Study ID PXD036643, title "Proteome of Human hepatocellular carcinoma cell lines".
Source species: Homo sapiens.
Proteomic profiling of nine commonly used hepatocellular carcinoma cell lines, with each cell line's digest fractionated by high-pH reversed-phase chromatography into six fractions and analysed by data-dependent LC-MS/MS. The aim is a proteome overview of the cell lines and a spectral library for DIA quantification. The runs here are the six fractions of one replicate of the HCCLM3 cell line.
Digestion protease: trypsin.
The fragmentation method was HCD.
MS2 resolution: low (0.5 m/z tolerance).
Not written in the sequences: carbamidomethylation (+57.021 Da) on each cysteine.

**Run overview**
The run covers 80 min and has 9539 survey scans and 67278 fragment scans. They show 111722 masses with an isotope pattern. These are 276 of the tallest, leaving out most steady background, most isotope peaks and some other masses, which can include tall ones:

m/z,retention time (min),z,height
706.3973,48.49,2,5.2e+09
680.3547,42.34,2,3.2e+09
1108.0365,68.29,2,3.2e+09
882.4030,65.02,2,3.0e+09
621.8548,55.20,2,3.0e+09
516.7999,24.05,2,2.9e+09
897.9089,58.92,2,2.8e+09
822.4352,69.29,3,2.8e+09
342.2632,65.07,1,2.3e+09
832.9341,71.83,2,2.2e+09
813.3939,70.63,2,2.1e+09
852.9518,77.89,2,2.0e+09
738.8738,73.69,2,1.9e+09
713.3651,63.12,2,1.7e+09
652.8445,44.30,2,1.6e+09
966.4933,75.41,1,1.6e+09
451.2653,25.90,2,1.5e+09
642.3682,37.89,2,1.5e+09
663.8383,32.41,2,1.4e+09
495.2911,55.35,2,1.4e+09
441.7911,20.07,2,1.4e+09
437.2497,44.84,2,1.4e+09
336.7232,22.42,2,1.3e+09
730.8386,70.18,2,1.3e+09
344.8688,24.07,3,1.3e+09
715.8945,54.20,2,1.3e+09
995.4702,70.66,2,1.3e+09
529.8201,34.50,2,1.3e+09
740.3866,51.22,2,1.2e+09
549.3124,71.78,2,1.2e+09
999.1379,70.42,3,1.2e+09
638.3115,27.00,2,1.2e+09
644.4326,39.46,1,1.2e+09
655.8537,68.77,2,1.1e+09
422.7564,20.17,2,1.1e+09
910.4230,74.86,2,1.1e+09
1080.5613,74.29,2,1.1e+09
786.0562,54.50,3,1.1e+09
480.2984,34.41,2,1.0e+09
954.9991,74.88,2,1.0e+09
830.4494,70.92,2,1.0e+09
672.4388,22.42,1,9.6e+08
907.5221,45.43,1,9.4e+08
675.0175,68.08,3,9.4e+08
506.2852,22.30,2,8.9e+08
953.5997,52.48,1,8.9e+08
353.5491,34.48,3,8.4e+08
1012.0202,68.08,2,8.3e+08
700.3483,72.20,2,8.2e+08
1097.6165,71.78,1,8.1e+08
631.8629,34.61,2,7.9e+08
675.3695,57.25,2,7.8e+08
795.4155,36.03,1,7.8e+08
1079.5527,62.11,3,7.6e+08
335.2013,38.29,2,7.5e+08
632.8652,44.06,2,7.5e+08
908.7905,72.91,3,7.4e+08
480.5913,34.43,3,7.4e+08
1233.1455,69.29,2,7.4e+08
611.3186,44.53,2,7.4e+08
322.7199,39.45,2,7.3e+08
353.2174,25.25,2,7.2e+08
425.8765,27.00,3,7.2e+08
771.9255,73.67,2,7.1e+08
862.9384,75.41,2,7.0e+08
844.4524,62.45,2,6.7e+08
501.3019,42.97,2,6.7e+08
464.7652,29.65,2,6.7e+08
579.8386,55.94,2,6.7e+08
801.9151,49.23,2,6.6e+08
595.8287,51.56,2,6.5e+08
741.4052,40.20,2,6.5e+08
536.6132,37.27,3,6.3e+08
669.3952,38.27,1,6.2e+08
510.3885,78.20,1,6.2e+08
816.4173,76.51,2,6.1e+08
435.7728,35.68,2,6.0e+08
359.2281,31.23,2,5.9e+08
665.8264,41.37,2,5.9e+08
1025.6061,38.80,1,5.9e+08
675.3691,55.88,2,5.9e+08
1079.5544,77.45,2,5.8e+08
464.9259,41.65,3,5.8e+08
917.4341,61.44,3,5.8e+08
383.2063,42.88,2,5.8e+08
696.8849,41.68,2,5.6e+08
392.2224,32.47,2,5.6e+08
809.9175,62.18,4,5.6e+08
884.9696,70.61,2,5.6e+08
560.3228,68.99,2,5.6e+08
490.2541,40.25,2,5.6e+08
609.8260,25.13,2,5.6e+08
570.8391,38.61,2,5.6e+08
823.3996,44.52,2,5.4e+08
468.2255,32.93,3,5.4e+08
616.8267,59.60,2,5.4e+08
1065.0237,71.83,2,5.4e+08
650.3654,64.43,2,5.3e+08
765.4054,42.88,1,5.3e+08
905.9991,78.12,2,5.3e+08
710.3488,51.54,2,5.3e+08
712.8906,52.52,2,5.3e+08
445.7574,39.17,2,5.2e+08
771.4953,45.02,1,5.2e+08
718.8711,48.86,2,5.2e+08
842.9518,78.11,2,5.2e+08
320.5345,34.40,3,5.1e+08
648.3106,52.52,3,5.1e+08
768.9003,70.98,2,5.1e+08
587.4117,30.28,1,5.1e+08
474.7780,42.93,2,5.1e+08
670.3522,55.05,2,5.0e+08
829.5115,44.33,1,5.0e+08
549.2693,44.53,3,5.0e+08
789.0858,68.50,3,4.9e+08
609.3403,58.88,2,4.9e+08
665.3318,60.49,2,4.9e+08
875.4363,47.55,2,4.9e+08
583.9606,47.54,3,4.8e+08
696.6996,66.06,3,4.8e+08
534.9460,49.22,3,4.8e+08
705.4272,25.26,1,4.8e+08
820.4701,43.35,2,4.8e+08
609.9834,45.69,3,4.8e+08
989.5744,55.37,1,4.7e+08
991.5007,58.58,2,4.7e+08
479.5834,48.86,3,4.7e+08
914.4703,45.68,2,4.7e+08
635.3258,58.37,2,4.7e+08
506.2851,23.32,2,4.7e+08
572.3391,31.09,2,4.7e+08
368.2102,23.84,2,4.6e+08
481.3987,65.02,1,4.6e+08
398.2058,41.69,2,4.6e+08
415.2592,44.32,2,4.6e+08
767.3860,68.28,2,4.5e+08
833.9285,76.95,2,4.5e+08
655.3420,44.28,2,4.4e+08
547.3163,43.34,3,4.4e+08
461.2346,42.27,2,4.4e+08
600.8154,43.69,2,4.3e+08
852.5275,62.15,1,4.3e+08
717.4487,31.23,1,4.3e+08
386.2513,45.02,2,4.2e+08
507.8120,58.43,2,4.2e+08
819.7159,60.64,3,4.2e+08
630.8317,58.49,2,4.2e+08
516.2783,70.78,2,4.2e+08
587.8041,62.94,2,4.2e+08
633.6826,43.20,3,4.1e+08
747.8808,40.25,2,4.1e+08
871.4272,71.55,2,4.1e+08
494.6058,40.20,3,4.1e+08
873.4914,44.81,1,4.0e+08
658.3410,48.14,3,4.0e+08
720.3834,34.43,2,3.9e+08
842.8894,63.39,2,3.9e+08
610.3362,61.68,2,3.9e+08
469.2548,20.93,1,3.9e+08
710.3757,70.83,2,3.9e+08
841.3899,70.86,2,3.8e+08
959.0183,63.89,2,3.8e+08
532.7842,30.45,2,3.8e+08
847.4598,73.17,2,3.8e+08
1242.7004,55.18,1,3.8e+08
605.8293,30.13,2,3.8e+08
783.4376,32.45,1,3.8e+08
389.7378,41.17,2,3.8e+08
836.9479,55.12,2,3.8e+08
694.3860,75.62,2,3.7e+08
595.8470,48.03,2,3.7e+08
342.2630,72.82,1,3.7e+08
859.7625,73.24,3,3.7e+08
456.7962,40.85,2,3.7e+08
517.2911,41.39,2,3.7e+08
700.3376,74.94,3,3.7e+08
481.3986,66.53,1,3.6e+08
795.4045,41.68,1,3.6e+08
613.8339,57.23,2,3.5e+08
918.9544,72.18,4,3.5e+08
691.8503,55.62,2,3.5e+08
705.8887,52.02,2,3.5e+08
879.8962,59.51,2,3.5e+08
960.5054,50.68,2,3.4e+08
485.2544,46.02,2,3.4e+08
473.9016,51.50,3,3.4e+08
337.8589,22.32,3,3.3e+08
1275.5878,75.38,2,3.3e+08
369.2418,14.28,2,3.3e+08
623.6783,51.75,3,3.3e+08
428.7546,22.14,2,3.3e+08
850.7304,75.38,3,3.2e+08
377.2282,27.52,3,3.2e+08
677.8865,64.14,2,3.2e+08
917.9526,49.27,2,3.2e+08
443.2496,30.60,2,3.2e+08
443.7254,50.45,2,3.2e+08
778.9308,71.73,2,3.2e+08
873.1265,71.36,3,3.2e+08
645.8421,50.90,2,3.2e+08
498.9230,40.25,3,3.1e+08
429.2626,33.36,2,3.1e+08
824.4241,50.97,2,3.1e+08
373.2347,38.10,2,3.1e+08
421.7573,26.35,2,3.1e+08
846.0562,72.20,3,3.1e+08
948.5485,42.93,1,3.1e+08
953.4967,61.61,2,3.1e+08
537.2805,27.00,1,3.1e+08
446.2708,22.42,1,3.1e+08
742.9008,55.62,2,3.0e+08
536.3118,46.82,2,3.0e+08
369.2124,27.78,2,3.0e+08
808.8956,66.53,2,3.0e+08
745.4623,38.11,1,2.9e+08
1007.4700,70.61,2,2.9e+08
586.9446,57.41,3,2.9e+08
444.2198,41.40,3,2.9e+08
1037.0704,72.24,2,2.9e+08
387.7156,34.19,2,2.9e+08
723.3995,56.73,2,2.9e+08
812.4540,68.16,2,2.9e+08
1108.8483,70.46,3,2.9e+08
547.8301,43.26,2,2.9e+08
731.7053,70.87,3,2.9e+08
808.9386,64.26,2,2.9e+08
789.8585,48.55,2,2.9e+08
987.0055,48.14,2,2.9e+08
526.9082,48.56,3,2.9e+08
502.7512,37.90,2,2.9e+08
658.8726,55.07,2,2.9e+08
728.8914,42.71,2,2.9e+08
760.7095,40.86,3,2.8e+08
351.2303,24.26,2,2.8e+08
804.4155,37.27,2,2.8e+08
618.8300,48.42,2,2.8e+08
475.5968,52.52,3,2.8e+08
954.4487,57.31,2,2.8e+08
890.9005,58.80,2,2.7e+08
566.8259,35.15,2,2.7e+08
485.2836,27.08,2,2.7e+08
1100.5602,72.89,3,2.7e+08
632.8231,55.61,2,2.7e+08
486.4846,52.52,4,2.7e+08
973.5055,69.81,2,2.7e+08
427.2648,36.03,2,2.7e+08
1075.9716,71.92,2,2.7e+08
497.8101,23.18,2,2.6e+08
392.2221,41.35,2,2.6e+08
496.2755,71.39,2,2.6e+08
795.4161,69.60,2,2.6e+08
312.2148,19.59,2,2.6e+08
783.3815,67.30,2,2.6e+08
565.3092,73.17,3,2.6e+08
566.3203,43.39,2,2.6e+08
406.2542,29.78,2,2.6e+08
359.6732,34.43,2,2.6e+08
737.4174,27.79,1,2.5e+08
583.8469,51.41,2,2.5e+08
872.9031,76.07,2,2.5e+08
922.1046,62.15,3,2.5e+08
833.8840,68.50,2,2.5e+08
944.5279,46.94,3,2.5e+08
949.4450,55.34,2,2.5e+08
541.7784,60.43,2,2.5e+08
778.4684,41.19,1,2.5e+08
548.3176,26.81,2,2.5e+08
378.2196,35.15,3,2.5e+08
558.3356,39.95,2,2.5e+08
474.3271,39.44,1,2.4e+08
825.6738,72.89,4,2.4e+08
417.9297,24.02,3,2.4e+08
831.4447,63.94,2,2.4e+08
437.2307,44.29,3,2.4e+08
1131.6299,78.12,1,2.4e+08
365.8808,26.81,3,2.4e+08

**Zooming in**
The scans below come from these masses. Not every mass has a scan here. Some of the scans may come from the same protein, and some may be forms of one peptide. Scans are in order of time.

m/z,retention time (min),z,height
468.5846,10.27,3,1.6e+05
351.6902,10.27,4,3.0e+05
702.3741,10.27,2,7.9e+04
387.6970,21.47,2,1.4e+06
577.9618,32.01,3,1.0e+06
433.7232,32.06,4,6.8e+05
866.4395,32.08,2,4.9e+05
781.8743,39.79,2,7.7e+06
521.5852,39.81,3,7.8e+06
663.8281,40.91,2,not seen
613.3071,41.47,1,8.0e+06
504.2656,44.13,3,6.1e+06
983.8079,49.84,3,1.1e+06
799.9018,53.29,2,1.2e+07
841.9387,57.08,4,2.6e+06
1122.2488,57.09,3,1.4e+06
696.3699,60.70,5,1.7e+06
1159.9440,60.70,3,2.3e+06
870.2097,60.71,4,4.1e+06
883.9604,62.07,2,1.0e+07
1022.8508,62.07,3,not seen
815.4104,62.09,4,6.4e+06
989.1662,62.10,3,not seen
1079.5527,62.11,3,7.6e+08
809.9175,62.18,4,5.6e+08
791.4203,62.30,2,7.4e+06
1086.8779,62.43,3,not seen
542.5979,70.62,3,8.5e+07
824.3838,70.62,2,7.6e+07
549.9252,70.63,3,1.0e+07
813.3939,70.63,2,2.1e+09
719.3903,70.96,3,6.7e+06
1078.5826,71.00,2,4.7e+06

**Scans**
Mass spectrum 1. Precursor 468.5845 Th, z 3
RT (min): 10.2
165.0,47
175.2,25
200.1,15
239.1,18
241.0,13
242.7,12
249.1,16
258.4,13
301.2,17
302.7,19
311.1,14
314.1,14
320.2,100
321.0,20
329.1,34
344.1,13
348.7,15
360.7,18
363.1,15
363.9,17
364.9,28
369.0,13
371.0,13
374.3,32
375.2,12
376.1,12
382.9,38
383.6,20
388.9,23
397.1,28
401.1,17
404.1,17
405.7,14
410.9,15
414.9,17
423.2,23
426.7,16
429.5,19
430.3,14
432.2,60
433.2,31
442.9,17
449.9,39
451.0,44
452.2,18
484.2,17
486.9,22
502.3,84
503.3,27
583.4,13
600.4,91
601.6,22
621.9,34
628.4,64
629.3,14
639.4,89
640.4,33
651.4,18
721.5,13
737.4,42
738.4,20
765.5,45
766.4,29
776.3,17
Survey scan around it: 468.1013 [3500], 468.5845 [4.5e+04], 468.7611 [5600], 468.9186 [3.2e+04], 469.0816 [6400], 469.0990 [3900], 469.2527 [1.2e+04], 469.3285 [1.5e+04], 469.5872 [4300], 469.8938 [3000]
Interpretation: THLYIHHAIDLA (confidence 99%)
Assignments: 239.1 -> b2, 258.4 -> b4²⁺, 320.2 -> y6²⁺, 388.9 -> y7²⁺, 502.3 -> y5, 503.3 -> y5 iso1, 583.4 -> y10²⁺, 628.4 -> b5, 629.3 -> b5 iso1, 639.4 -> y6, 640.4 -> y6 iso1, 765.5 -> b6, 776.3 -> y7

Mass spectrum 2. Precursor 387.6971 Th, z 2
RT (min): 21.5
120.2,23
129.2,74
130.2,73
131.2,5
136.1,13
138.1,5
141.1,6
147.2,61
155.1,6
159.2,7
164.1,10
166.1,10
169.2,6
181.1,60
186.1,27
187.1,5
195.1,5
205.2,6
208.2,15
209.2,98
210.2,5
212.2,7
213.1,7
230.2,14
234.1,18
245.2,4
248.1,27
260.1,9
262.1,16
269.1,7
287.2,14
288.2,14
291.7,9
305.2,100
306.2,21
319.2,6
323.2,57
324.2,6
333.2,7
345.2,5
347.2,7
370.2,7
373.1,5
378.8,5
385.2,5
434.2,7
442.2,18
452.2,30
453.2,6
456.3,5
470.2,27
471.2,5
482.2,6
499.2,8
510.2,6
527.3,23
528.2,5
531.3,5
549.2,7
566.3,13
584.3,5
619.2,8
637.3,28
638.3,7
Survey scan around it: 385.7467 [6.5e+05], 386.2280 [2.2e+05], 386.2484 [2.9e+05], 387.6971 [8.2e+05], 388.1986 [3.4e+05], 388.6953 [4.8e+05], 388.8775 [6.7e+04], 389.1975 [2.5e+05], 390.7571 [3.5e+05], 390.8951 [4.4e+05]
Interpretation: HANFGTK (confidence 99%)
Assignments: 129.2 -> y1-H2O, 147.2 -> y1, 181.1 -> a2, 209.2 -> b2, 230.2 -> y2-H2O, 248.1 -> y2, 287.2 -> y3-H2O, 288.2 -> y3-NH3, 305.2 -> y3, 323.2 -> b3, 434.2 -> y4-H2O, 442.2 -> a4, 452.2 -> y4 or b4-H2O, 470.2 -> b4, 471.2 -> b4 iso1, 499.2 -> a5, 510.2 -> b5-NH3, 527.3 -> b5, 528.2 -> b5 iso1, 566.3 -> y5, 637.3 -> y6, 638.3 -> y6 iso1

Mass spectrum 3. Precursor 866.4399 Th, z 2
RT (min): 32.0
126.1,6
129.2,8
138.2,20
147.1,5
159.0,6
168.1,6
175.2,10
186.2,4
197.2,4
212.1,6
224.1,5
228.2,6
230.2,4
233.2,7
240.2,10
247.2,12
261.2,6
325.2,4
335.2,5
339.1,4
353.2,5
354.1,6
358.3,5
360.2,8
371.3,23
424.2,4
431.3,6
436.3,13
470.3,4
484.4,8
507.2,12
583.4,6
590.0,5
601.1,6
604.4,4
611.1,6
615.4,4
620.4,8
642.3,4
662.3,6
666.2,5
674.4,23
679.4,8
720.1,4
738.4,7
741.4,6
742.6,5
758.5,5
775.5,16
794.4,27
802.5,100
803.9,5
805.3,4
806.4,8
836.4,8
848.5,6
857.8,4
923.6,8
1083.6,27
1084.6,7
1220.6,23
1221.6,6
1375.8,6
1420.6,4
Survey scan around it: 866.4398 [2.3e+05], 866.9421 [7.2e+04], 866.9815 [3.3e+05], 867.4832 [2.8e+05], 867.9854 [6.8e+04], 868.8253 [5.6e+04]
Interpretation: FINHHCEPNLVPVR (confidence 99%)
Assignments: 175.2 -> y1, 233.2 -> a2, 261.2 -> b2, 353.2 -> y3-H2O, 358.3 -> b3-NH3, 371.3 -> y3, 470.3 -> y4, 484.4 -> a4, 583.4 -> y5, 794.4 -> y7, 923.6 -> y8, 1083.6 -> y9, 1084.6 -> y9 iso1, 1220.6 -> y10, 1221.6 -> y10 iso1

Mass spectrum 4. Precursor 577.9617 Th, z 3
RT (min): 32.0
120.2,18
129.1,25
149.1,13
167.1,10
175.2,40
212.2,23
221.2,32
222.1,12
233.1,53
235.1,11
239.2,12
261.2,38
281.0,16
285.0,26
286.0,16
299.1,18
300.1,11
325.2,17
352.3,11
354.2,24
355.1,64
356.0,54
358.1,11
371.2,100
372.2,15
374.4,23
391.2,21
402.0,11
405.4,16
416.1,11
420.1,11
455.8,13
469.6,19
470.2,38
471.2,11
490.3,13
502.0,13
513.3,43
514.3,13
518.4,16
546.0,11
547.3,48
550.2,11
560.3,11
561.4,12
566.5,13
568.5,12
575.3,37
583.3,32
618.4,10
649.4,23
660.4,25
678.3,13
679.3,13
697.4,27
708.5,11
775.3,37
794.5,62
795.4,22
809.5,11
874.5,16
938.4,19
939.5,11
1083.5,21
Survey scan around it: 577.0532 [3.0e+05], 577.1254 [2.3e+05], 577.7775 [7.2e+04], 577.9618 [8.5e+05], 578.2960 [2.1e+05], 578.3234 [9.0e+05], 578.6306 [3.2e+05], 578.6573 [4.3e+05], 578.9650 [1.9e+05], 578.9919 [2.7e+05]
The same neutral mass as scan 3, at another charge and at about the same time. Shared peaks include that scan's b2, y1, y3, y4, y5, y7 and y9.
Interpretation: FINHHCEPNLVPVR (confidence 99%)
Assignments: 175.2 -> y1, 233.1 -> a2, 261.2 -> b2, 325.2 -> b5²⁺, 354.2 -> y3-NH3, 371.2 -> y3, 372.2 -> y3 iso1, 405.4 -> b6²⁺, 470.2 -> y4, 471.2 -> y4 iso1, 518.4 -> b8²⁺, 575.3 -> b9²⁺, 583.3 -> y5, 649.4 -> b5, 697.4 -> y6, 794.5 -> y7, 795.4 -> y7 iso1, 809.5 -> b6, 938.4 -> b7, 939.5 -> b7 iso1, 1083.5 -> y9

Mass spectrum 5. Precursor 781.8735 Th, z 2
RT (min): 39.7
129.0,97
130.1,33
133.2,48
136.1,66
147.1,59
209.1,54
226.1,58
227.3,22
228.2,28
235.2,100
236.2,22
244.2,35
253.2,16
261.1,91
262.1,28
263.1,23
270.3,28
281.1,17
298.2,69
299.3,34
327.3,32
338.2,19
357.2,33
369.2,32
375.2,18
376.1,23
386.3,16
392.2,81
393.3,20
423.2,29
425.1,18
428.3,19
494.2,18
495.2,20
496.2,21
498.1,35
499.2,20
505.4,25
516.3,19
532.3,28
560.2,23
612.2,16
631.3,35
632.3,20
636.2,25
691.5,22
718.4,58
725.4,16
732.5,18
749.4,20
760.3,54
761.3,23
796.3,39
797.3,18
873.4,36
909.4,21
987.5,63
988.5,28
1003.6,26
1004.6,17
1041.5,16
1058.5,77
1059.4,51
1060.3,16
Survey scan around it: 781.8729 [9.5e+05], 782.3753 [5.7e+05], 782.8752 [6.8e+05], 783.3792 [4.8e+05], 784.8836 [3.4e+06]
Interpretation: YVCHAELNAIMNK (confidence 99%)
Assignments: 129.0 -> y1-H2O, 147.1 -> y1, 235.2 -> a2, 261.1 -> y2, 375.2 -> y3-NH3, 392.2 -> y3, 393.3 -> y3 iso1, 423.2 -> b3, 505.4 -> y4, 532.3 -> a4, 560.2 -> b4, 631.3 -> b5, 760.3 -> b6, 761.3 -> b6 iso1, 873.4 -> b7, 987.5 -> b8, 988.5 -> b8 iso1, 1003.6 -> y9, 1004.6 -> y9 iso1, 1041.5 -> b9-NH3, 1058.5 -> b9, 1059.4 -> b9 iso1

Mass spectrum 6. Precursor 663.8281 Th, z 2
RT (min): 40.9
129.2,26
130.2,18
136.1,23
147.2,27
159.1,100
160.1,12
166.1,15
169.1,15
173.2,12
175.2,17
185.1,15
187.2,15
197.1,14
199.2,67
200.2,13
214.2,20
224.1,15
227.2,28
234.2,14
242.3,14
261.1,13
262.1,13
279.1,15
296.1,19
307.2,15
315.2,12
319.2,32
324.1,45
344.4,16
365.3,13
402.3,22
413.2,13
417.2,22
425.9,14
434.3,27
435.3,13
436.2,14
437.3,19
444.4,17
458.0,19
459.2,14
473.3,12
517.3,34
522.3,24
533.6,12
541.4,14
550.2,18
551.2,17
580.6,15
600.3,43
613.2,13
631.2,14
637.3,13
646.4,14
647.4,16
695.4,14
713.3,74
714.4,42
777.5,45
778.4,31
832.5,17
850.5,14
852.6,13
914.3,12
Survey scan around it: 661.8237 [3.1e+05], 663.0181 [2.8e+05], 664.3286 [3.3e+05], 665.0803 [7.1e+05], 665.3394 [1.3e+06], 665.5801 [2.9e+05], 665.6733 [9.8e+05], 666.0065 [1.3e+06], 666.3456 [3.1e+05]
Interpretation: LLWHPVM[+15.9949]N[+0.9840]GDK (confidence 99%)
Assignments: 129.2 -> y1-H2O, 147.2 -> y1, 159.1 -> W immonium, 199.2 -> a2, 227.2 -> b2, 262.1 -> y2, 319.2 -> y3, 413.2 -> b3, 417.2 -> y4-NH3, 434.3 -> y4, 522.3 -> a4, 647.4 -> b5, 777.5 -> y7, 914.3 -> y8

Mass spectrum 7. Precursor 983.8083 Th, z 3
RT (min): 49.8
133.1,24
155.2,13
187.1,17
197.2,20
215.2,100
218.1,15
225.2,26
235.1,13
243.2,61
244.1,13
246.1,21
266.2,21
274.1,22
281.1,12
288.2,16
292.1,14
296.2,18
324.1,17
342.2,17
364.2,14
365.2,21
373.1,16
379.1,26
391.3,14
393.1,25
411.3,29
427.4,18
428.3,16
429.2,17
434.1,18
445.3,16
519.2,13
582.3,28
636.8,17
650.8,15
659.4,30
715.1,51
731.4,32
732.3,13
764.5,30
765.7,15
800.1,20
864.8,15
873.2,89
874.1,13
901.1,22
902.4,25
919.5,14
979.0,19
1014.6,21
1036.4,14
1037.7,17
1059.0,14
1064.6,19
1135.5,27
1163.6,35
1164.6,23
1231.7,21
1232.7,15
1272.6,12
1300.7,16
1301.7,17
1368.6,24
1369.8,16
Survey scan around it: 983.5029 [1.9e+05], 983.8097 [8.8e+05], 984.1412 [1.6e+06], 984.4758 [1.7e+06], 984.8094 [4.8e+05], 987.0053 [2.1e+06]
Interpretation: ELVSMCICPDPHQRPDIGYVHQVAK (confidence 99%)
Assignments: 215.2 -> a2, 218.1 -> y2, 225.2 -> b2-H2O, 243.2 -> b2, 324.1 -> b3-H2O, 342.2 -> b3, 411.3 -> b4-H2O, 429.2 -> b4, 445.3 -> y4, 582.3 -> y5, 873.2 -> y15²⁺, 979.0 -> y17²⁺, 1014.6 -> y9, 1059.0 -> y18²⁺, 1135.5 -> b19²⁺

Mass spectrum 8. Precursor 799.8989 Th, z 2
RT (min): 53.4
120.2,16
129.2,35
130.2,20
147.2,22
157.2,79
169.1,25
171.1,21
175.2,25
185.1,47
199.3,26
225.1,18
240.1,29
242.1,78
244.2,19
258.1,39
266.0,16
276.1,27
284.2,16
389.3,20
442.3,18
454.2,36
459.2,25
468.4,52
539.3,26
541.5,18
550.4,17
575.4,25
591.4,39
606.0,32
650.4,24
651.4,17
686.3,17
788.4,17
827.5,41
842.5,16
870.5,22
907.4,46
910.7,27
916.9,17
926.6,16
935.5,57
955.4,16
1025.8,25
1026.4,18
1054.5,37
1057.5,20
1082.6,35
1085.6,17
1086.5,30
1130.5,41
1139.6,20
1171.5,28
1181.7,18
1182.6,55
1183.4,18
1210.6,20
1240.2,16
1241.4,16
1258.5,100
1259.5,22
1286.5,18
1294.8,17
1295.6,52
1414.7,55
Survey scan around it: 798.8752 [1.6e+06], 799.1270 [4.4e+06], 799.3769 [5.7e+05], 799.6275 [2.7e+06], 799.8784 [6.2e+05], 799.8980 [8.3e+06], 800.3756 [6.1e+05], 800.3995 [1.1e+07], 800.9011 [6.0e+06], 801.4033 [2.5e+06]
Interpretation: unknown

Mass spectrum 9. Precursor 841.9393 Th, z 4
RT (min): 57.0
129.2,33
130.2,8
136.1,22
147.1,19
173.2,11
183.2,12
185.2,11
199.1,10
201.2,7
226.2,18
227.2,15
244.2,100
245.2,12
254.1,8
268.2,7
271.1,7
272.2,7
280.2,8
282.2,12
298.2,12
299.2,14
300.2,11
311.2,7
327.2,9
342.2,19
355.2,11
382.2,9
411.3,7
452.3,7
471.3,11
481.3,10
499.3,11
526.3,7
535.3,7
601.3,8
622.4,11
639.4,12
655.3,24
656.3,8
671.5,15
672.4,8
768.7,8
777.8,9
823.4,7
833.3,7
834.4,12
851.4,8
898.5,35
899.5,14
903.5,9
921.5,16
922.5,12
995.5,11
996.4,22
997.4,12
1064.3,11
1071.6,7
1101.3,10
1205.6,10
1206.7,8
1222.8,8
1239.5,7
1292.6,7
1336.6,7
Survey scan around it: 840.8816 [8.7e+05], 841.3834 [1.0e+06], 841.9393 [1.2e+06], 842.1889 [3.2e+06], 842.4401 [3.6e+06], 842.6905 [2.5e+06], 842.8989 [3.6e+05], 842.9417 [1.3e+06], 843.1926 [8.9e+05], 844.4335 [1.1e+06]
Interpretation: KGITVTAYSPLGSPDRPWAKPEDPSLLEDPK (confidence 90%)
Assignments: 129.2 -> y1-H2O, 136.1 -> Y immonium, 147.1 -> y1, 226.2 -> y2-H2O, 244.2 -> y2, 271.1 -> a3, 282.2 -> b3-NH3, 299.2 -> b3, 342.2 -> y3-NH3, 382.2 -> b4-H2O, 471.3 -> a5 or y4-NH3, 481.3 -> b5-H2O, 499.3 -> b5, 601.3 -> y5, 671.5 -> b7, 672.4 -> b7 iso1, 823.4 -> b23³⁺, 834.4 -> b8, 898.5 -> y8, 899.5 -> y8 iso1, 903.5 -> b9-H2O, 921.5 -> b9, 995.5 -> y9-H2O, 996.4 -> y9-NH3, 997.4 -> y9-NH3 iso1, 1222.8 -> y22²⁺, 1239.5 -> y11

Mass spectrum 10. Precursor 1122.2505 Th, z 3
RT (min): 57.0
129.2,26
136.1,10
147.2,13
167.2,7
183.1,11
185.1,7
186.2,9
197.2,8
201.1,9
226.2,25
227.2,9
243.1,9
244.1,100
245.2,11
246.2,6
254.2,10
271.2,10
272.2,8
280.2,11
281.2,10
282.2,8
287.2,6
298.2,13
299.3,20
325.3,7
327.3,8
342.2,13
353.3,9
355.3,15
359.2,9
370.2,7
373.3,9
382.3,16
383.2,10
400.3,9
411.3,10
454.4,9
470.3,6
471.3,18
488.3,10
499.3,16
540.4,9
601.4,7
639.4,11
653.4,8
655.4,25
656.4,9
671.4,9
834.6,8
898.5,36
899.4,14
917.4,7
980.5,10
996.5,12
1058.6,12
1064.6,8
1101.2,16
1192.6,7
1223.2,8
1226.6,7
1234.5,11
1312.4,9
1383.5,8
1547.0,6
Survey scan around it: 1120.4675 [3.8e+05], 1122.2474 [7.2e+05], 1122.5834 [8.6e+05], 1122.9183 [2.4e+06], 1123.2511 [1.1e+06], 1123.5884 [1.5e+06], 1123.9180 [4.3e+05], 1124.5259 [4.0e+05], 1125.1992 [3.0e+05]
Same neutral mass as scan 9, in a different charge state and at about the same time. Shared peaks include scan 9's b3, b5, b7, b8, y1, y2, y5 and y8.
Interpretation: KGITVTAYSPLGSPDRPWAKPEDPSLLEDPK (confidence 90%)
Assignments: 129.2 -> y1-H2O, 136.1 -> Y immonium, 147.2 -> y1, 186.2 -> b2, 226.2 -> y2-H2O, 244.1 -> y2, 271.2 -> a3, 299.3 -> b3, 327.3 -> b7-H2O²⁺, 342.2 -> y3-NH3, 359.2 -> y3, 382.3 -> b4-H2O, 400.3 -> b4, 470.3 -> y4-H2O, 471.3 -> a5, 488.3 -> y4, 499.3 -> b5, 601.4 -> y5, 653.4 -> b7-H2O, 671.4 -> b7, 834.6 -> b8, 898.5 -> y8, 899.4 -> y8 iso1, 996.5 -> y9-NH3, 1234.5 -> b23²⁺, 1383.5 -> y25²⁺

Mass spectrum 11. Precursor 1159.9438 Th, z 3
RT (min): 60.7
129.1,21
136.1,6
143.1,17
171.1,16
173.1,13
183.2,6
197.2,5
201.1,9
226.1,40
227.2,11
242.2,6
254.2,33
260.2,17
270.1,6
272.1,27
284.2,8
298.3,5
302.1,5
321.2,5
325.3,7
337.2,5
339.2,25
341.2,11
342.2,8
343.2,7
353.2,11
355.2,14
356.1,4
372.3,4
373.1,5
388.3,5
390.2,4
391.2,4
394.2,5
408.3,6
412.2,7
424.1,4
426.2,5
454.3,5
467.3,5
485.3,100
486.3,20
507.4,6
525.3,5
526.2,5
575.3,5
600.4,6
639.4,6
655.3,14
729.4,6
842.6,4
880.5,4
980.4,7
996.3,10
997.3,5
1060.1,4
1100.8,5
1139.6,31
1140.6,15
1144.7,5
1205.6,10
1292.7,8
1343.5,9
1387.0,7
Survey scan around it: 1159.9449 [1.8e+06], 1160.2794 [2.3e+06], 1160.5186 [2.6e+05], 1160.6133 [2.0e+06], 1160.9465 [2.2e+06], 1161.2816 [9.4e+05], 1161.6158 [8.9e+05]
Interpretation: GITVTAYSPLGSPDRPWAKPEDPSLLEDPKIK (confidence 85%)
Assignments: 129.1 -> y1-H2O, 136.1 -> Y immonium, 143.1 -> a2, 171.1 -> b2, 242.2 -> y2-H2O, 254.2 -> b3-H2O, 260.2 -> y2, 272.1 -> b3, 353.2 -> b4-H2O, 388.3 -> y3, 454.3 -> b5-H2O, 467.3 -> y4-H2O, 485.3 -> y4, 486.3 -> y4 iso1, 525.3 -> b6-H2O, 600.4 -> y5, 655.3 -> y17³⁺, 729.4 -> y6, 842.6 -> y7, 1060.1 -> y18²⁺, 1139.6 -> y10, 1140.6 -> y10 iso1, 1343.5 -> y24²⁺, 1387.0 -> y25²⁺

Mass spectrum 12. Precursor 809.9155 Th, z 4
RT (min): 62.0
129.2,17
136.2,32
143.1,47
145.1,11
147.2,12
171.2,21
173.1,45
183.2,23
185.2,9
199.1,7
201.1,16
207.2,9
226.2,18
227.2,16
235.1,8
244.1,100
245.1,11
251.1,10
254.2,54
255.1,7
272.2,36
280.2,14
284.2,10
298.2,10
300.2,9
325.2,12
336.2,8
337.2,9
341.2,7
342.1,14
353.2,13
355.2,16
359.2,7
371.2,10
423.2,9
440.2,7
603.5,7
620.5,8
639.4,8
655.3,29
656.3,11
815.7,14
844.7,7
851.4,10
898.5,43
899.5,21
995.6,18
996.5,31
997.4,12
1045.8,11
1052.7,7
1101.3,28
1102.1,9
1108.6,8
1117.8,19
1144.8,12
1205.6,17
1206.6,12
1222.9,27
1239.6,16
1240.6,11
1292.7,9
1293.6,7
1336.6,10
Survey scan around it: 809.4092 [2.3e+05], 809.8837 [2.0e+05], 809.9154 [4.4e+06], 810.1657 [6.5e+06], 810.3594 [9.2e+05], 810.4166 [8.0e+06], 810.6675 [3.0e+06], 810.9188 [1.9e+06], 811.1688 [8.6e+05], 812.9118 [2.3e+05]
Relative to scan 9, this peptide measures about 128.10 Da lighter. Shared peaks include scan 9's y1, y2, y8, y11 and y22²⁺. Shifted by that mass: scan 9's b3 to 171.2 (b2 here), b5 to 371.2 (b4 here).
Interpretation: GITVTAYSPLGSPDRPWAKPEDPSLLEDPK (confidence 99%)
Assignments: 129.2 -> y1-H2O, 136.2 -> Y immonium, 143.1 -> a2, 147.2 -> y1, 171.2 -> b2, 226.2 -> y2-H2O, 244.1 -> y2, 254.2 -> b3-H2O, 272.2 -> b3, 341.2 -> y3-H2O, 342.1 -> y3-NH3, 353.2 -> b4-H2O, 359.2 -> y3, 371.2 -> b4, 620.5 -> y11²⁺, 815.7 -> y22³⁺, 844.7 -> y23³⁺, 898.5 -> y8, 899.5 -> y8 iso1, 995.6 -> y9-H2O, 1045.8 -> y18²⁺, 1108.6 -> y20-H2O²⁺, 1117.8 -> y20²⁺, 1222.9 -> y22²⁺, 1239.6 -> y11, 1240.6 -> y11 iso1

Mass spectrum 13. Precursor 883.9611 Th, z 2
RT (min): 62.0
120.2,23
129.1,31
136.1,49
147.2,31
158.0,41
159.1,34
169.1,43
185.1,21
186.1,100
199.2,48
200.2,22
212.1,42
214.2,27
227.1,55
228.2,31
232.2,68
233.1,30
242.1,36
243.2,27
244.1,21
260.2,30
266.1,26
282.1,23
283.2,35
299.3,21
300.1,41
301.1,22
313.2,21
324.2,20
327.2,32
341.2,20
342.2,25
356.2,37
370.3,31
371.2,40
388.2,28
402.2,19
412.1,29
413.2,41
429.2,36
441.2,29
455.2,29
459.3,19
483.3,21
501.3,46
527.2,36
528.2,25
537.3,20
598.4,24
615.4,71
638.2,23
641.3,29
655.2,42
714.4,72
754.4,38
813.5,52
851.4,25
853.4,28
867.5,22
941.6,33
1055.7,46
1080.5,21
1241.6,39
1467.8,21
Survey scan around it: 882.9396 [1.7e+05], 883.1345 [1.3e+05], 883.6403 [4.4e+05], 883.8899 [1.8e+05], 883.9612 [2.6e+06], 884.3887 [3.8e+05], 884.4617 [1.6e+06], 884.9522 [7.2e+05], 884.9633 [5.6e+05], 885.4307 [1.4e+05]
Interpretation: NANPEWNQVVNLQIK (confidence 99%)
Assignments: 129.1 -> y1-H2O, 147.2 -> y1, 158.0 -> a2, 159.1 -> W immonium, 169.1 -> b2-NH3, 186.1 -> b2, 242.1 -> y2-H2O, 260.2 -> y2, 282.1 -> b3-H2O, 283.2 -> b3-NH3, 300.1 -> b3, 370.3 -> y3-H2O, 388.2 -> y3, 483.3 -> y4-H2O, 501.3 -> y4, 598.4 -> y5-NH3, 615.4 -> y5, 714.4 -> y6, 813.5 -> y7, 941.6 -> y8, 1055.7 -> y9, 1241.6 -> y10, 1467.8 -> y12

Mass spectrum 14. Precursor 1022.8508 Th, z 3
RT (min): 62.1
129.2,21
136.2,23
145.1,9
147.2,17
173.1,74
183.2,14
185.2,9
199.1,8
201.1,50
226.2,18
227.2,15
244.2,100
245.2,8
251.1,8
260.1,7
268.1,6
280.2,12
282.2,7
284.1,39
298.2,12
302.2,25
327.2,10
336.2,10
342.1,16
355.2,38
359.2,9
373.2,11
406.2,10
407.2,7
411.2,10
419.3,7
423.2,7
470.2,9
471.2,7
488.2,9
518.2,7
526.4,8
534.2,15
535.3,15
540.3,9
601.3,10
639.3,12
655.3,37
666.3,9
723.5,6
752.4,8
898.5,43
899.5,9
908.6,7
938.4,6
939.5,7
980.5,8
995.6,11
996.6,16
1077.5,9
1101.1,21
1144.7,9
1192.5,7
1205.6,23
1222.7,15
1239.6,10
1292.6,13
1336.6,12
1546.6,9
Compared with scan 12, this peptide measures about 170.10 Da lighter. Recurring here: scan 12's y1, y2, y3, y8, y11 and y22²⁺. Moved by the same mass: scan 12's b4 to 201.1 (b2 here).
Interpretation: TVTAYSPLGSPDRPWAKPEDPSLLEDPK (confidence 90%)
Assignments: 129.2 -> y1-H2O, 136.2 -> Y immonium, 147.2 -> y1, 173.1 -> a2, 201.1 -> b2, 226.2 -> y2-H2O, 244.2 -> y2, 284.1 -> b3-H2O, 302.2 -> b3, 342.1 -> y3-NH3, 355.2 -> b4-H2O, 359.2 -> y3, 373.2 -> b4, 470.2 -> y4-H2O, 488.2 -> y4, 518.2 -> b5-H2O, 601.3 -> y5, 898.5 -> y8, 899.5 -> y8 iso1, 939.5 -> y16²⁺, 1222.7 -> y22²⁺, 1239.6 -> y11

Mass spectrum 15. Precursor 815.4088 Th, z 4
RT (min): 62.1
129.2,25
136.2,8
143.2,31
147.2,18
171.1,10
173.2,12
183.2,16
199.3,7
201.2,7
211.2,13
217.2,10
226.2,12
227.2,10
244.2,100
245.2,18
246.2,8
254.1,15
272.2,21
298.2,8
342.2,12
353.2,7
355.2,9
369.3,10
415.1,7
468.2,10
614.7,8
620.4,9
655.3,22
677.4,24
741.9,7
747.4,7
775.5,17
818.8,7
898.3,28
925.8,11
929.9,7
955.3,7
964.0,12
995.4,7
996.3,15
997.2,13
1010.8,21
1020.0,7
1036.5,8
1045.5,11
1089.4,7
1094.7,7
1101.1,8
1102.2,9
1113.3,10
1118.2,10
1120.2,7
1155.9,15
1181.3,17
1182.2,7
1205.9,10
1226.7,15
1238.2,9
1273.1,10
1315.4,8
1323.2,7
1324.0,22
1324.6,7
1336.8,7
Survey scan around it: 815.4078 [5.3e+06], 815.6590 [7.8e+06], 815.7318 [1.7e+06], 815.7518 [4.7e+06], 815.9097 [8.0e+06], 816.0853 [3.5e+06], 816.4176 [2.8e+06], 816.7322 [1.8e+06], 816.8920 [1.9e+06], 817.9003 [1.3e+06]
Interpretation: none found

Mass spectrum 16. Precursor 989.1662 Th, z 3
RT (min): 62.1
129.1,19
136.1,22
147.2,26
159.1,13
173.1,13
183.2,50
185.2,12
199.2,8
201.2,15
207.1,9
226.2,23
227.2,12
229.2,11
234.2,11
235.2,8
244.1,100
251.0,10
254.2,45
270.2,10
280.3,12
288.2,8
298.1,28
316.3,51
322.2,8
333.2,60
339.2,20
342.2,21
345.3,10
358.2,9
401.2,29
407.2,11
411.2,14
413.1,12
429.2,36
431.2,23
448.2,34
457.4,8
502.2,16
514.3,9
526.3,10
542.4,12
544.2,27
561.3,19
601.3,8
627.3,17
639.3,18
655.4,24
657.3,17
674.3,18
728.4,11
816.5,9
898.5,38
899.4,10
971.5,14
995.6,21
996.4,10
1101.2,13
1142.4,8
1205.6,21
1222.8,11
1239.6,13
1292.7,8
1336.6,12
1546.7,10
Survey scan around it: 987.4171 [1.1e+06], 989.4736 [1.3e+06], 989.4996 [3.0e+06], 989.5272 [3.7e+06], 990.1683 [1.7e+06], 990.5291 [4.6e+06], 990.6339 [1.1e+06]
Relative to scan 14, this peptide measures about 101.05 Da lighter. Shared peaks include scan 14's y1, y2, y8, y11 and y22²⁺. Moved by the same mass: that scan's b3 to 201.2 (b2 here).
Interpretation: VTAYSPLGSPDRPWAKPEDPSLLEDPK (confidence 90%)
Assignments: 129.1 -> y1-H2O, 136.1 -> Y immonium, 147.2 -> y1, 159.1 -> W immonium, 173.1 -> a2, 183.2 -> b2-H2O, 201.2 -> b2, 226.2 -> y2-H2O, 244.1 -> y2, 254.2 -> b3-H2O, 342.2 -> y3-NH3, 401.2 -> y7²⁺, 407.2 -> a4, 542.4 -> y14³⁺, 898.5 -> y8, 899.4 -> y8 iso1, 1142.4 -> y10, 1222.8 -> y22²⁺, 1239.6 -> y11

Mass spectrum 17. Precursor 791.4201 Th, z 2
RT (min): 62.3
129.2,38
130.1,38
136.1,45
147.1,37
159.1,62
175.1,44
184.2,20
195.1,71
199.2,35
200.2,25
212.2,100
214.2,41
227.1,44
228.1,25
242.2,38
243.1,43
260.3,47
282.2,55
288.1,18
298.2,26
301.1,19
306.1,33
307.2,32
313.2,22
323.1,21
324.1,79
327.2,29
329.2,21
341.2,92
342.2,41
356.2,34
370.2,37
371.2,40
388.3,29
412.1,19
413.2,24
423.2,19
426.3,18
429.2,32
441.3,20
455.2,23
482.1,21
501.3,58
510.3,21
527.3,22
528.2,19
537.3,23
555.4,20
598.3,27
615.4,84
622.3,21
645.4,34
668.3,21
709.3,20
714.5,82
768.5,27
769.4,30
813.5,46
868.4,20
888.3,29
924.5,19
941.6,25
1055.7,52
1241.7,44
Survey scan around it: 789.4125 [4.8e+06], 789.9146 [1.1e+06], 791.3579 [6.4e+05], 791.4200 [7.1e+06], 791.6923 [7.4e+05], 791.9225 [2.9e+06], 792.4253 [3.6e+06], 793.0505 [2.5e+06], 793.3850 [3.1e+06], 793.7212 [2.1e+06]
Against scan 13, this peptide measures about 185.08 Da lighter. Recurring here: that scan's y3, y4, y5, y6, y7, y8, y9 and y10.
Interpretation: NPEWNQVVNLQIK (confidence 99%)
Assignments: 129.2 -> y1-H2O, 147.1 -> y1, 159.1 -> W immonium, 184.2 -> a2, 195.1 -> b2-NH3, 212.2 -> b2, 242.2 -> y2-H2O, 260.3 -> y2, 313.2 -> a3, 323.1 -> b3-H2O, 324.1 -> b3-NH3, 341.2 -> b3, 370.2 -> y3-H2O, 388.3 -> y3, 501.3 -> y4, 510.3 -> b4-NH3, 527.3 -> b4, 615.4 -> y5, 714.5 -> y6, 769.4 -> b6, 813.5 -> y7, 868.4 -> b7, 924.5 -> y8-NH3, 941.6 -> y8, 1055.7 -> y9, 1241.7 -> y10

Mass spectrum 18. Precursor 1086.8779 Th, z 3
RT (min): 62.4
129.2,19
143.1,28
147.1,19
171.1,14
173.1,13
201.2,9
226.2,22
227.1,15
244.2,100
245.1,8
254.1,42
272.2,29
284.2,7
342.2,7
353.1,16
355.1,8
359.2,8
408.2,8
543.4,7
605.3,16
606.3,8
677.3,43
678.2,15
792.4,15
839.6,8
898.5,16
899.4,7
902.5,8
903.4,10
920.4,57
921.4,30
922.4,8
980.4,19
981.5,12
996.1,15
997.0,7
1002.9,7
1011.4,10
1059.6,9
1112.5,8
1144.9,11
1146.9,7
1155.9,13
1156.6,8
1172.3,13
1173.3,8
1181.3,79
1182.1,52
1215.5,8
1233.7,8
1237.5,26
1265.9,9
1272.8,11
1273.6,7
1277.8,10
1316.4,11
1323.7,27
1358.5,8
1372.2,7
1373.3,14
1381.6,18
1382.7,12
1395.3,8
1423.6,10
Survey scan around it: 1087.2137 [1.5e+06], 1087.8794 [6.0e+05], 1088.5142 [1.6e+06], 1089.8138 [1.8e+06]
Interpretation: GITVTAYSPLGSPDRPWAKPEDPSLLEDPK plus a sodium ion in place of a proton (+21.982 Da), site not determined (confidence 40%)
Assignments: 129.2 -> y1-H2O, 143.1 -> a2, 147.1 -> y1, 171.1 -> b2, 226.2 -> y2-H2O, 244.2 -> y2, 254.1 -> b3-H2O, 272.2 -> b3, 342.2 -> y3-NH3, 359.2 -> y3, 543.4 -> b6, 898.5 -> y8, 899.4 -> y8 iso1, 1172.3 -> b22-H2O²⁺, 1181.3 -> b22²⁺, 1233.7 -> y22²⁺, 1358.5 -> y24²⁺, 1381.6 -> b14, 1382.7 -> b14 iso1

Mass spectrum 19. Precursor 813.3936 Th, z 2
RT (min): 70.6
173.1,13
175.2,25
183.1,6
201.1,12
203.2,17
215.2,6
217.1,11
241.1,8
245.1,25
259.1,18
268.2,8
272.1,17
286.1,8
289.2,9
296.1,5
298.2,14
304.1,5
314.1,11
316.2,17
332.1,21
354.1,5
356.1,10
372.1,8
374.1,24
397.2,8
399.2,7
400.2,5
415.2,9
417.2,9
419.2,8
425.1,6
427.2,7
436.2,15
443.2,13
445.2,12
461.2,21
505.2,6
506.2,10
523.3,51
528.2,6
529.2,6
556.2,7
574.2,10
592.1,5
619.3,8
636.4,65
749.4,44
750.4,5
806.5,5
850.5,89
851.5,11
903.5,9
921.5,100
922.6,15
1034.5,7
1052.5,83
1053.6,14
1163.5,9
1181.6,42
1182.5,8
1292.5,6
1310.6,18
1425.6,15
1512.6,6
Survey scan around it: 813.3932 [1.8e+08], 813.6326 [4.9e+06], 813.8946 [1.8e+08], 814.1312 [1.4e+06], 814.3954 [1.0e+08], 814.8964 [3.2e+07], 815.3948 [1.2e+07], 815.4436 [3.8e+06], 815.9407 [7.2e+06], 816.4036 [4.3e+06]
Interpretation: LSDEEMATILSFNR (confidence 99%)
Assignments: 173.1 -> a2, 175.2 -> y1, 183.1 -> b2-H2O, 201.1 -> b2, 272.1 -> y2-NH3, 289.2 -> y2, 298.2 -> b3-H2O, 316.2 -> b3, 417.2 -> a4, 419.2 -> y3-NH3, 427.2 -> b4-H2O, 436.2 -> y3, 445.2 -> b4, 461.2 -> y8²⁺, 505.2 -> y4-H2O, 506.2 -> y4-NH3, 523.3 -> y4, 556.2 -> b5-H2O, 574.2 -> b5, 619.3 -> y5-NH3, 636.4 -> y5, 749.4 -> y6, 750.4 -> y6 iso1, 850.5 -> y7, 851.5 -> y7 iso1, 903.5 -> y8-H2O, 921.5 -> y8, 922.6 -> y8 iso1, 1034.5 -> y9-H2O, 1052.5 -> y9, 1053.6 -> y9 iso1, 1163.5 -> y10-H2O, 1181.6 -> y10, 1182.5 -> y10 iso1, 1292.5 -> y11-H2O, 1310.6 -> y11, 1425.6 -> y12, 1512.6 -> y13

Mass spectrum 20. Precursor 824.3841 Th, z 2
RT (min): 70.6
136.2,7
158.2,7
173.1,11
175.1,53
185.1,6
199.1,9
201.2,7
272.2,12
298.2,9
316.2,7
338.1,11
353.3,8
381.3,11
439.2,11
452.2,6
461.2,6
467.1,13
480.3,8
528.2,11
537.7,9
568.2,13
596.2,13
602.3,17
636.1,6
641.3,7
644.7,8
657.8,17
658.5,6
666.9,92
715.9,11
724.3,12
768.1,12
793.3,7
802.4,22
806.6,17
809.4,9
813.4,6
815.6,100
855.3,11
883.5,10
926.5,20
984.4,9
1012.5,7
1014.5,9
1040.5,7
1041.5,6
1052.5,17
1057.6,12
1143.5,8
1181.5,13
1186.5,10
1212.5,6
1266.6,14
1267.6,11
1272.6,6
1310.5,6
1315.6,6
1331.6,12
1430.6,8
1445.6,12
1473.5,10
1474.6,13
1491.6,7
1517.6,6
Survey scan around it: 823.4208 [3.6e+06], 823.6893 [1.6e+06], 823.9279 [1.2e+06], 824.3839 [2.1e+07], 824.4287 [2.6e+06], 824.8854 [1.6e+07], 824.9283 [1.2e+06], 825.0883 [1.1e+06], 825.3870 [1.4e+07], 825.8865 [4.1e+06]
Compared with scan 19, the neutral mass is about 21.98 Da heavier. Recurring here: that scan's b2, y1, y8²⁺, y9, y10 and y11. Shifted by that mass: that scan's b3 to 338.1, b4 to 467.1, b5 to 596.2.
Interpretation: LSDEEMATILSFNR, carrying a sodium ion in place of a proton (+21.982 Da) at an undetermined site (confidence 90%)
Assignments: 158.2 -> y1-NH3, 173.1 -> a2, 175.1 -> y1, 201.2 -> b2, 272.2 -> y2-NH3, 338.1 -> b3, 439.2 -> a4, 452.2 -> y8-H2O²⁺, 461.2 -> y8²⁺, 467.1 -> b4, 568.2 -> a5, 596.2 -> b5, 724.3 -> y12²⁺, 768.1 -> y13²⁺, 815.6 -> parent-H2O²⁺, 984.4 -> a9, 1012.5 -> b9, 1052.5 -> y9, 1181.5 -> y10, 1212.5 -> b11, 1310.5 -> y11, 1331.6 -> a12, 1430.6 -> y12-NH3, 1445.6 -> a13, 1473.5 -> b13, 1517.6 -> y13-NH3

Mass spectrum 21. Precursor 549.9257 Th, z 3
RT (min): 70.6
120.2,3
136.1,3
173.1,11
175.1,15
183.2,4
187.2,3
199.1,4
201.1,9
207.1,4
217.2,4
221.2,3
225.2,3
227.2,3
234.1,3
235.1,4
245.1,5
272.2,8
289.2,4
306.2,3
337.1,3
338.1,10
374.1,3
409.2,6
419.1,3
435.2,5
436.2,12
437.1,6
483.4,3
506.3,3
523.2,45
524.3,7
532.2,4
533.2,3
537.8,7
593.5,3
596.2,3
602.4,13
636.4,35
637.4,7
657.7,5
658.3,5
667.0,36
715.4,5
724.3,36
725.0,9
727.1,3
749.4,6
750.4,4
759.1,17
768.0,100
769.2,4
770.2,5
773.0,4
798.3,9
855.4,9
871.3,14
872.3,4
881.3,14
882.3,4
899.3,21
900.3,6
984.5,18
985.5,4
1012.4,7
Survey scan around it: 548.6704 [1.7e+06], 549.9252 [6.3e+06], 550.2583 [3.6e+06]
Same neutral mass as scan 20, in a different charge state and at about the same time. A modification may sit on another residue here, which would move the fragments between the two sites. Shared peaks include that scan's b2, b5, b9, y1, y12²⁺ and y13²⁺.
Interpretation: LSDEEMATILSFNR with a sodium ion in place of a proton (+21.982 Da) (unlocalised) (confidence 90%)
Assignments: 120.2 -> F immonium, 173.1 -> a2, 175.1 -> y1, 201.1 -> b2, 272.2 -> y2-NH3, 289.2 -> y2, 436.2 -> y3, 523.2 -> y4, 524.3 -> y4 iso1, 596.2 -> b5, 636.4 -> y5, 637.4 -> y5 iso1, 667.0 -> y11²⁺, 724.3 -> y12²⁺, 749.4 -> y6, 750.4 -> y6 iso1, 768.0 -> y13²⁺, 798.3 -> b7, 871.3 -> a8, 881.3 -> b8-H2O, 882.3 -> b8-H2O iso1, 899.3 -> b8, 900.3 -> b8 iso1, 984.5 -> a9, 1012.4 -> b9

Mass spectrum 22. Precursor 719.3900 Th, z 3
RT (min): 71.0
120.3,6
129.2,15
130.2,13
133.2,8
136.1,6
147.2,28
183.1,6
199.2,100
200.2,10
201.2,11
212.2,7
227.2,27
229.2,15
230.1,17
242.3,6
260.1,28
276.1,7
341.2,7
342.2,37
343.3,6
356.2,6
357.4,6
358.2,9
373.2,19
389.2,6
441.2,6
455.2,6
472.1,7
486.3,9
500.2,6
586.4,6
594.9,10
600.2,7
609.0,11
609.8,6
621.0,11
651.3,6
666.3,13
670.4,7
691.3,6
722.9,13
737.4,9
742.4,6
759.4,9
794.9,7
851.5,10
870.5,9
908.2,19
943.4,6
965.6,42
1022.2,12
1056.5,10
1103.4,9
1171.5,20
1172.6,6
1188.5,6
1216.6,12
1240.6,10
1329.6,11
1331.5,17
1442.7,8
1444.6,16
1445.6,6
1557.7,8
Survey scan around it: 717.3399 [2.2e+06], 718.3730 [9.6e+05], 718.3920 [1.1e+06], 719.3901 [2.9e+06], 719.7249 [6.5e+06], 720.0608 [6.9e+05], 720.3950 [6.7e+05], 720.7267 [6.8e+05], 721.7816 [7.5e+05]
Interpretation: IIDLIDREQGEDCLLLLK (confidence 99%)
Assignments: 129.2 -> y1-H2O, 147.2 -> y1, 199.2 -> a2, 227.2 -> b2, 242.3 -> y2-H2O, 260.1 -> y2, 342.2 -> b3, 356.2 -> y3-NH3, 373.2 -> y3, 455.2 -> b4, 486.3 -> y4, 594.9 -> y10²⁺, 737.4 -> y12²⁺, 742.4 -> y6-NH3, 759.4 -> y6, 794.9 -> y13²⁺, 851.5 -> y14²⁺, 908.2 -> y15²⁺, 965.6 -> y16²⁺, 1022.2 -> y17²⁺, 1188.5 -> y10, 1557.7 -> b13

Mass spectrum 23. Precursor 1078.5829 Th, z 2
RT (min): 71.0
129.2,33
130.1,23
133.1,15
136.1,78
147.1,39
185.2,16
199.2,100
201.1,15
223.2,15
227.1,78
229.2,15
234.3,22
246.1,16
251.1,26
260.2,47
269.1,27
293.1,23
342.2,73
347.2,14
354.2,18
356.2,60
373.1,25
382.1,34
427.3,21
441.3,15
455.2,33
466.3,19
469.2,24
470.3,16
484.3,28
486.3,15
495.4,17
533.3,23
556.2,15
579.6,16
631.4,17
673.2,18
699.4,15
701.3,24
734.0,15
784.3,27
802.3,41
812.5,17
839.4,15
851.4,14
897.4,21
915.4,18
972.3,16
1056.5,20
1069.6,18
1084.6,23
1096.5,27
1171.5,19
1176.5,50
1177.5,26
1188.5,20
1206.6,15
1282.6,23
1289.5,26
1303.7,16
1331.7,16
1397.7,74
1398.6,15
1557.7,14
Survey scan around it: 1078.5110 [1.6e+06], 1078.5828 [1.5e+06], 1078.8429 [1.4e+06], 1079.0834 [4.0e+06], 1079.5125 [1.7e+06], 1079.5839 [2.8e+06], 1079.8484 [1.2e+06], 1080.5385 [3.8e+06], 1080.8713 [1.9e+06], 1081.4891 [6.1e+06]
The same neutral mass as scan 22, at another charge and at about the same time. The peaks in common include scan 22's b4, b13, y1, y2, y3, y4, y10 and y14²⁺.
Interpretation: IIDLIDREQGEDCLLLLK (confidence 99%)
Assignments: 147.1 -> y1, 199.2 -> a2, 227.1 -> b2, 260.2 -> y2, 342.2 -> b3, 356.2 -> y3-NH3, 373.1 -> y3, 427.3 -> a4, 455.2 -> b4, 469.2 -> y4-NH3, 486.3 -> y4, 699.4 -> b12²⁺, 839.4 -> b7, 851.4 -> y14²⁺, 1069.6 -> parent-H2O²⁺, 1096.5 -> b9, 1188.5 -> y10, 1282.6 -> b11, 1397.7 -> b12, 1398.6 -> b12 iso1, 1557.7 -> b13

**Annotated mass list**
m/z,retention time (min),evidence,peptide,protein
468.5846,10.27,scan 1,THLYIHHAIDLA,DGKH
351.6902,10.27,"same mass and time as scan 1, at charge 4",THLYIHHAIDLA,DGKH
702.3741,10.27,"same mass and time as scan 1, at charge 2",THLYIHHAIDLA,DGKH
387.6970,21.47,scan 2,HANFGTK,TFRC
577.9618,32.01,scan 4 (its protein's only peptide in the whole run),FINHHCEPNLVPVR,EHMT1 (rests on one peptide)
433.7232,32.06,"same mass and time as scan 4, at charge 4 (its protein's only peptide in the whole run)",FINHHCEPNLVPVR,EHMT1 (rests on one peptide)
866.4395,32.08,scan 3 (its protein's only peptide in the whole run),FINHHCEPNLVPVR,EHMT1 (rests on one peptide)
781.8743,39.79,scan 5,YVCHAELNAIMNK,DCTD
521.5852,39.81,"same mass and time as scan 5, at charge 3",YVCHAELNAIMNK,DCTD
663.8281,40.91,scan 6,LLWHPVM[+15.9949]N[+0.9840]GDK,MYOF
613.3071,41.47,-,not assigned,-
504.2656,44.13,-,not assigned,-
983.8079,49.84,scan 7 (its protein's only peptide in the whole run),ELVSMCICPDPHQRPDIGYVHQVAK,NEK6 (rests on one peptide)
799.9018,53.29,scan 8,not assigned,-
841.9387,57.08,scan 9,KGITVTAYSPLGSPDRPWAKPEDPSLLEDPK,AKR1B10 (or a close relative)
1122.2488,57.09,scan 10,KGITVTAYSPLGSPDRPWAKPEDPSLLEDPK,AKR1B10 (or a close relative)
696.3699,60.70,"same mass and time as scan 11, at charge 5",GITVTAYSPLGSPDRPWAKPEDPSLLEDPKIK,AKR1B10 (or a close relative)
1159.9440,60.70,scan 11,GITVTAYSPLGSPDRPWAKPEDPSLLEDPKIK,AKR1B10 (or a close relative)
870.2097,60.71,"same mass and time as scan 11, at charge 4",GITVTAYSPLGSPDRPWAKPEDPSLLEDPKIK,AKR1B10 (or a close relative)
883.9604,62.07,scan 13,NANPEWNQVVNLQIK,MYOF
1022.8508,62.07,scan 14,TVTAYSPLGSPDRPWAKPEDPSLLEDPK,AKR1B10 (or a close relative)
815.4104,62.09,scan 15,not assigned,-
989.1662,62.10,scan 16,VTAYSPLGSPDRPWAKPEDPSLLEDPK,AKR1B10 (or a close relative)
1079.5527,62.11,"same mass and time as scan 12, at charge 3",GITVTAYSPLGSPDRPWAKPEDPSLLEDPK,AKR1B10 (or a close relative)
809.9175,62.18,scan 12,GITVTAYSPLGSPDRPWAKPEDPSLLEDPK,AKR1B10 (or a close relative)
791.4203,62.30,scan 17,NPEWNQVVNLQIK,MYOF
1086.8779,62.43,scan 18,"GITVTAYSPLGSPDRPWAKPEDPSLLEDPK and a sodium ion in place of a proton (+21.982 Da), position not fixed by the fragments (only a guess)","AKR1B10 (or a close relative), if the peptide is right"
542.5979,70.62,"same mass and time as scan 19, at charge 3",LSDEEMATILSFNR,AKR1B10 (or a close relative)
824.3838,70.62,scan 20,LSDEEMATILSFNR with a sodium ion in place of a proton (+21.982 Da) (unlocalised),AKR1B10 (or a close relative)
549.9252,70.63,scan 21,LSDEEMATILSFNR with a sodium ion in place of a proton (+21.982 Da); the site is not settled,AKR1B10 (or a close relative)
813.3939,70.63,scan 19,LSDEEMATILSFNR,AKR1B10 (or a close relative)
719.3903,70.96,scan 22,IIDLIDREQGEDCLLLLK,KNTC1
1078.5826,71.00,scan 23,IIDLIDREQGEDCLLLLK,KNTC1

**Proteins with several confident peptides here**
- Scans 6, 13 and 17: 3 peptides of Myoferlin (MYOF, Q9NZM1). These scans cover residues 416-430 and 1248-1258 of its 2061 residues.
- Scans 9, 10, 11, 12, 14, 16, 19, 20 and 21: 6 peptides of Aldo-keto reductase family 1 member B10 (AKR1B10, O60218). These scans cover residues 203-235 and 281-294 of its 316 residues. Each could also come from a close relative. Scan 18 may belong here too.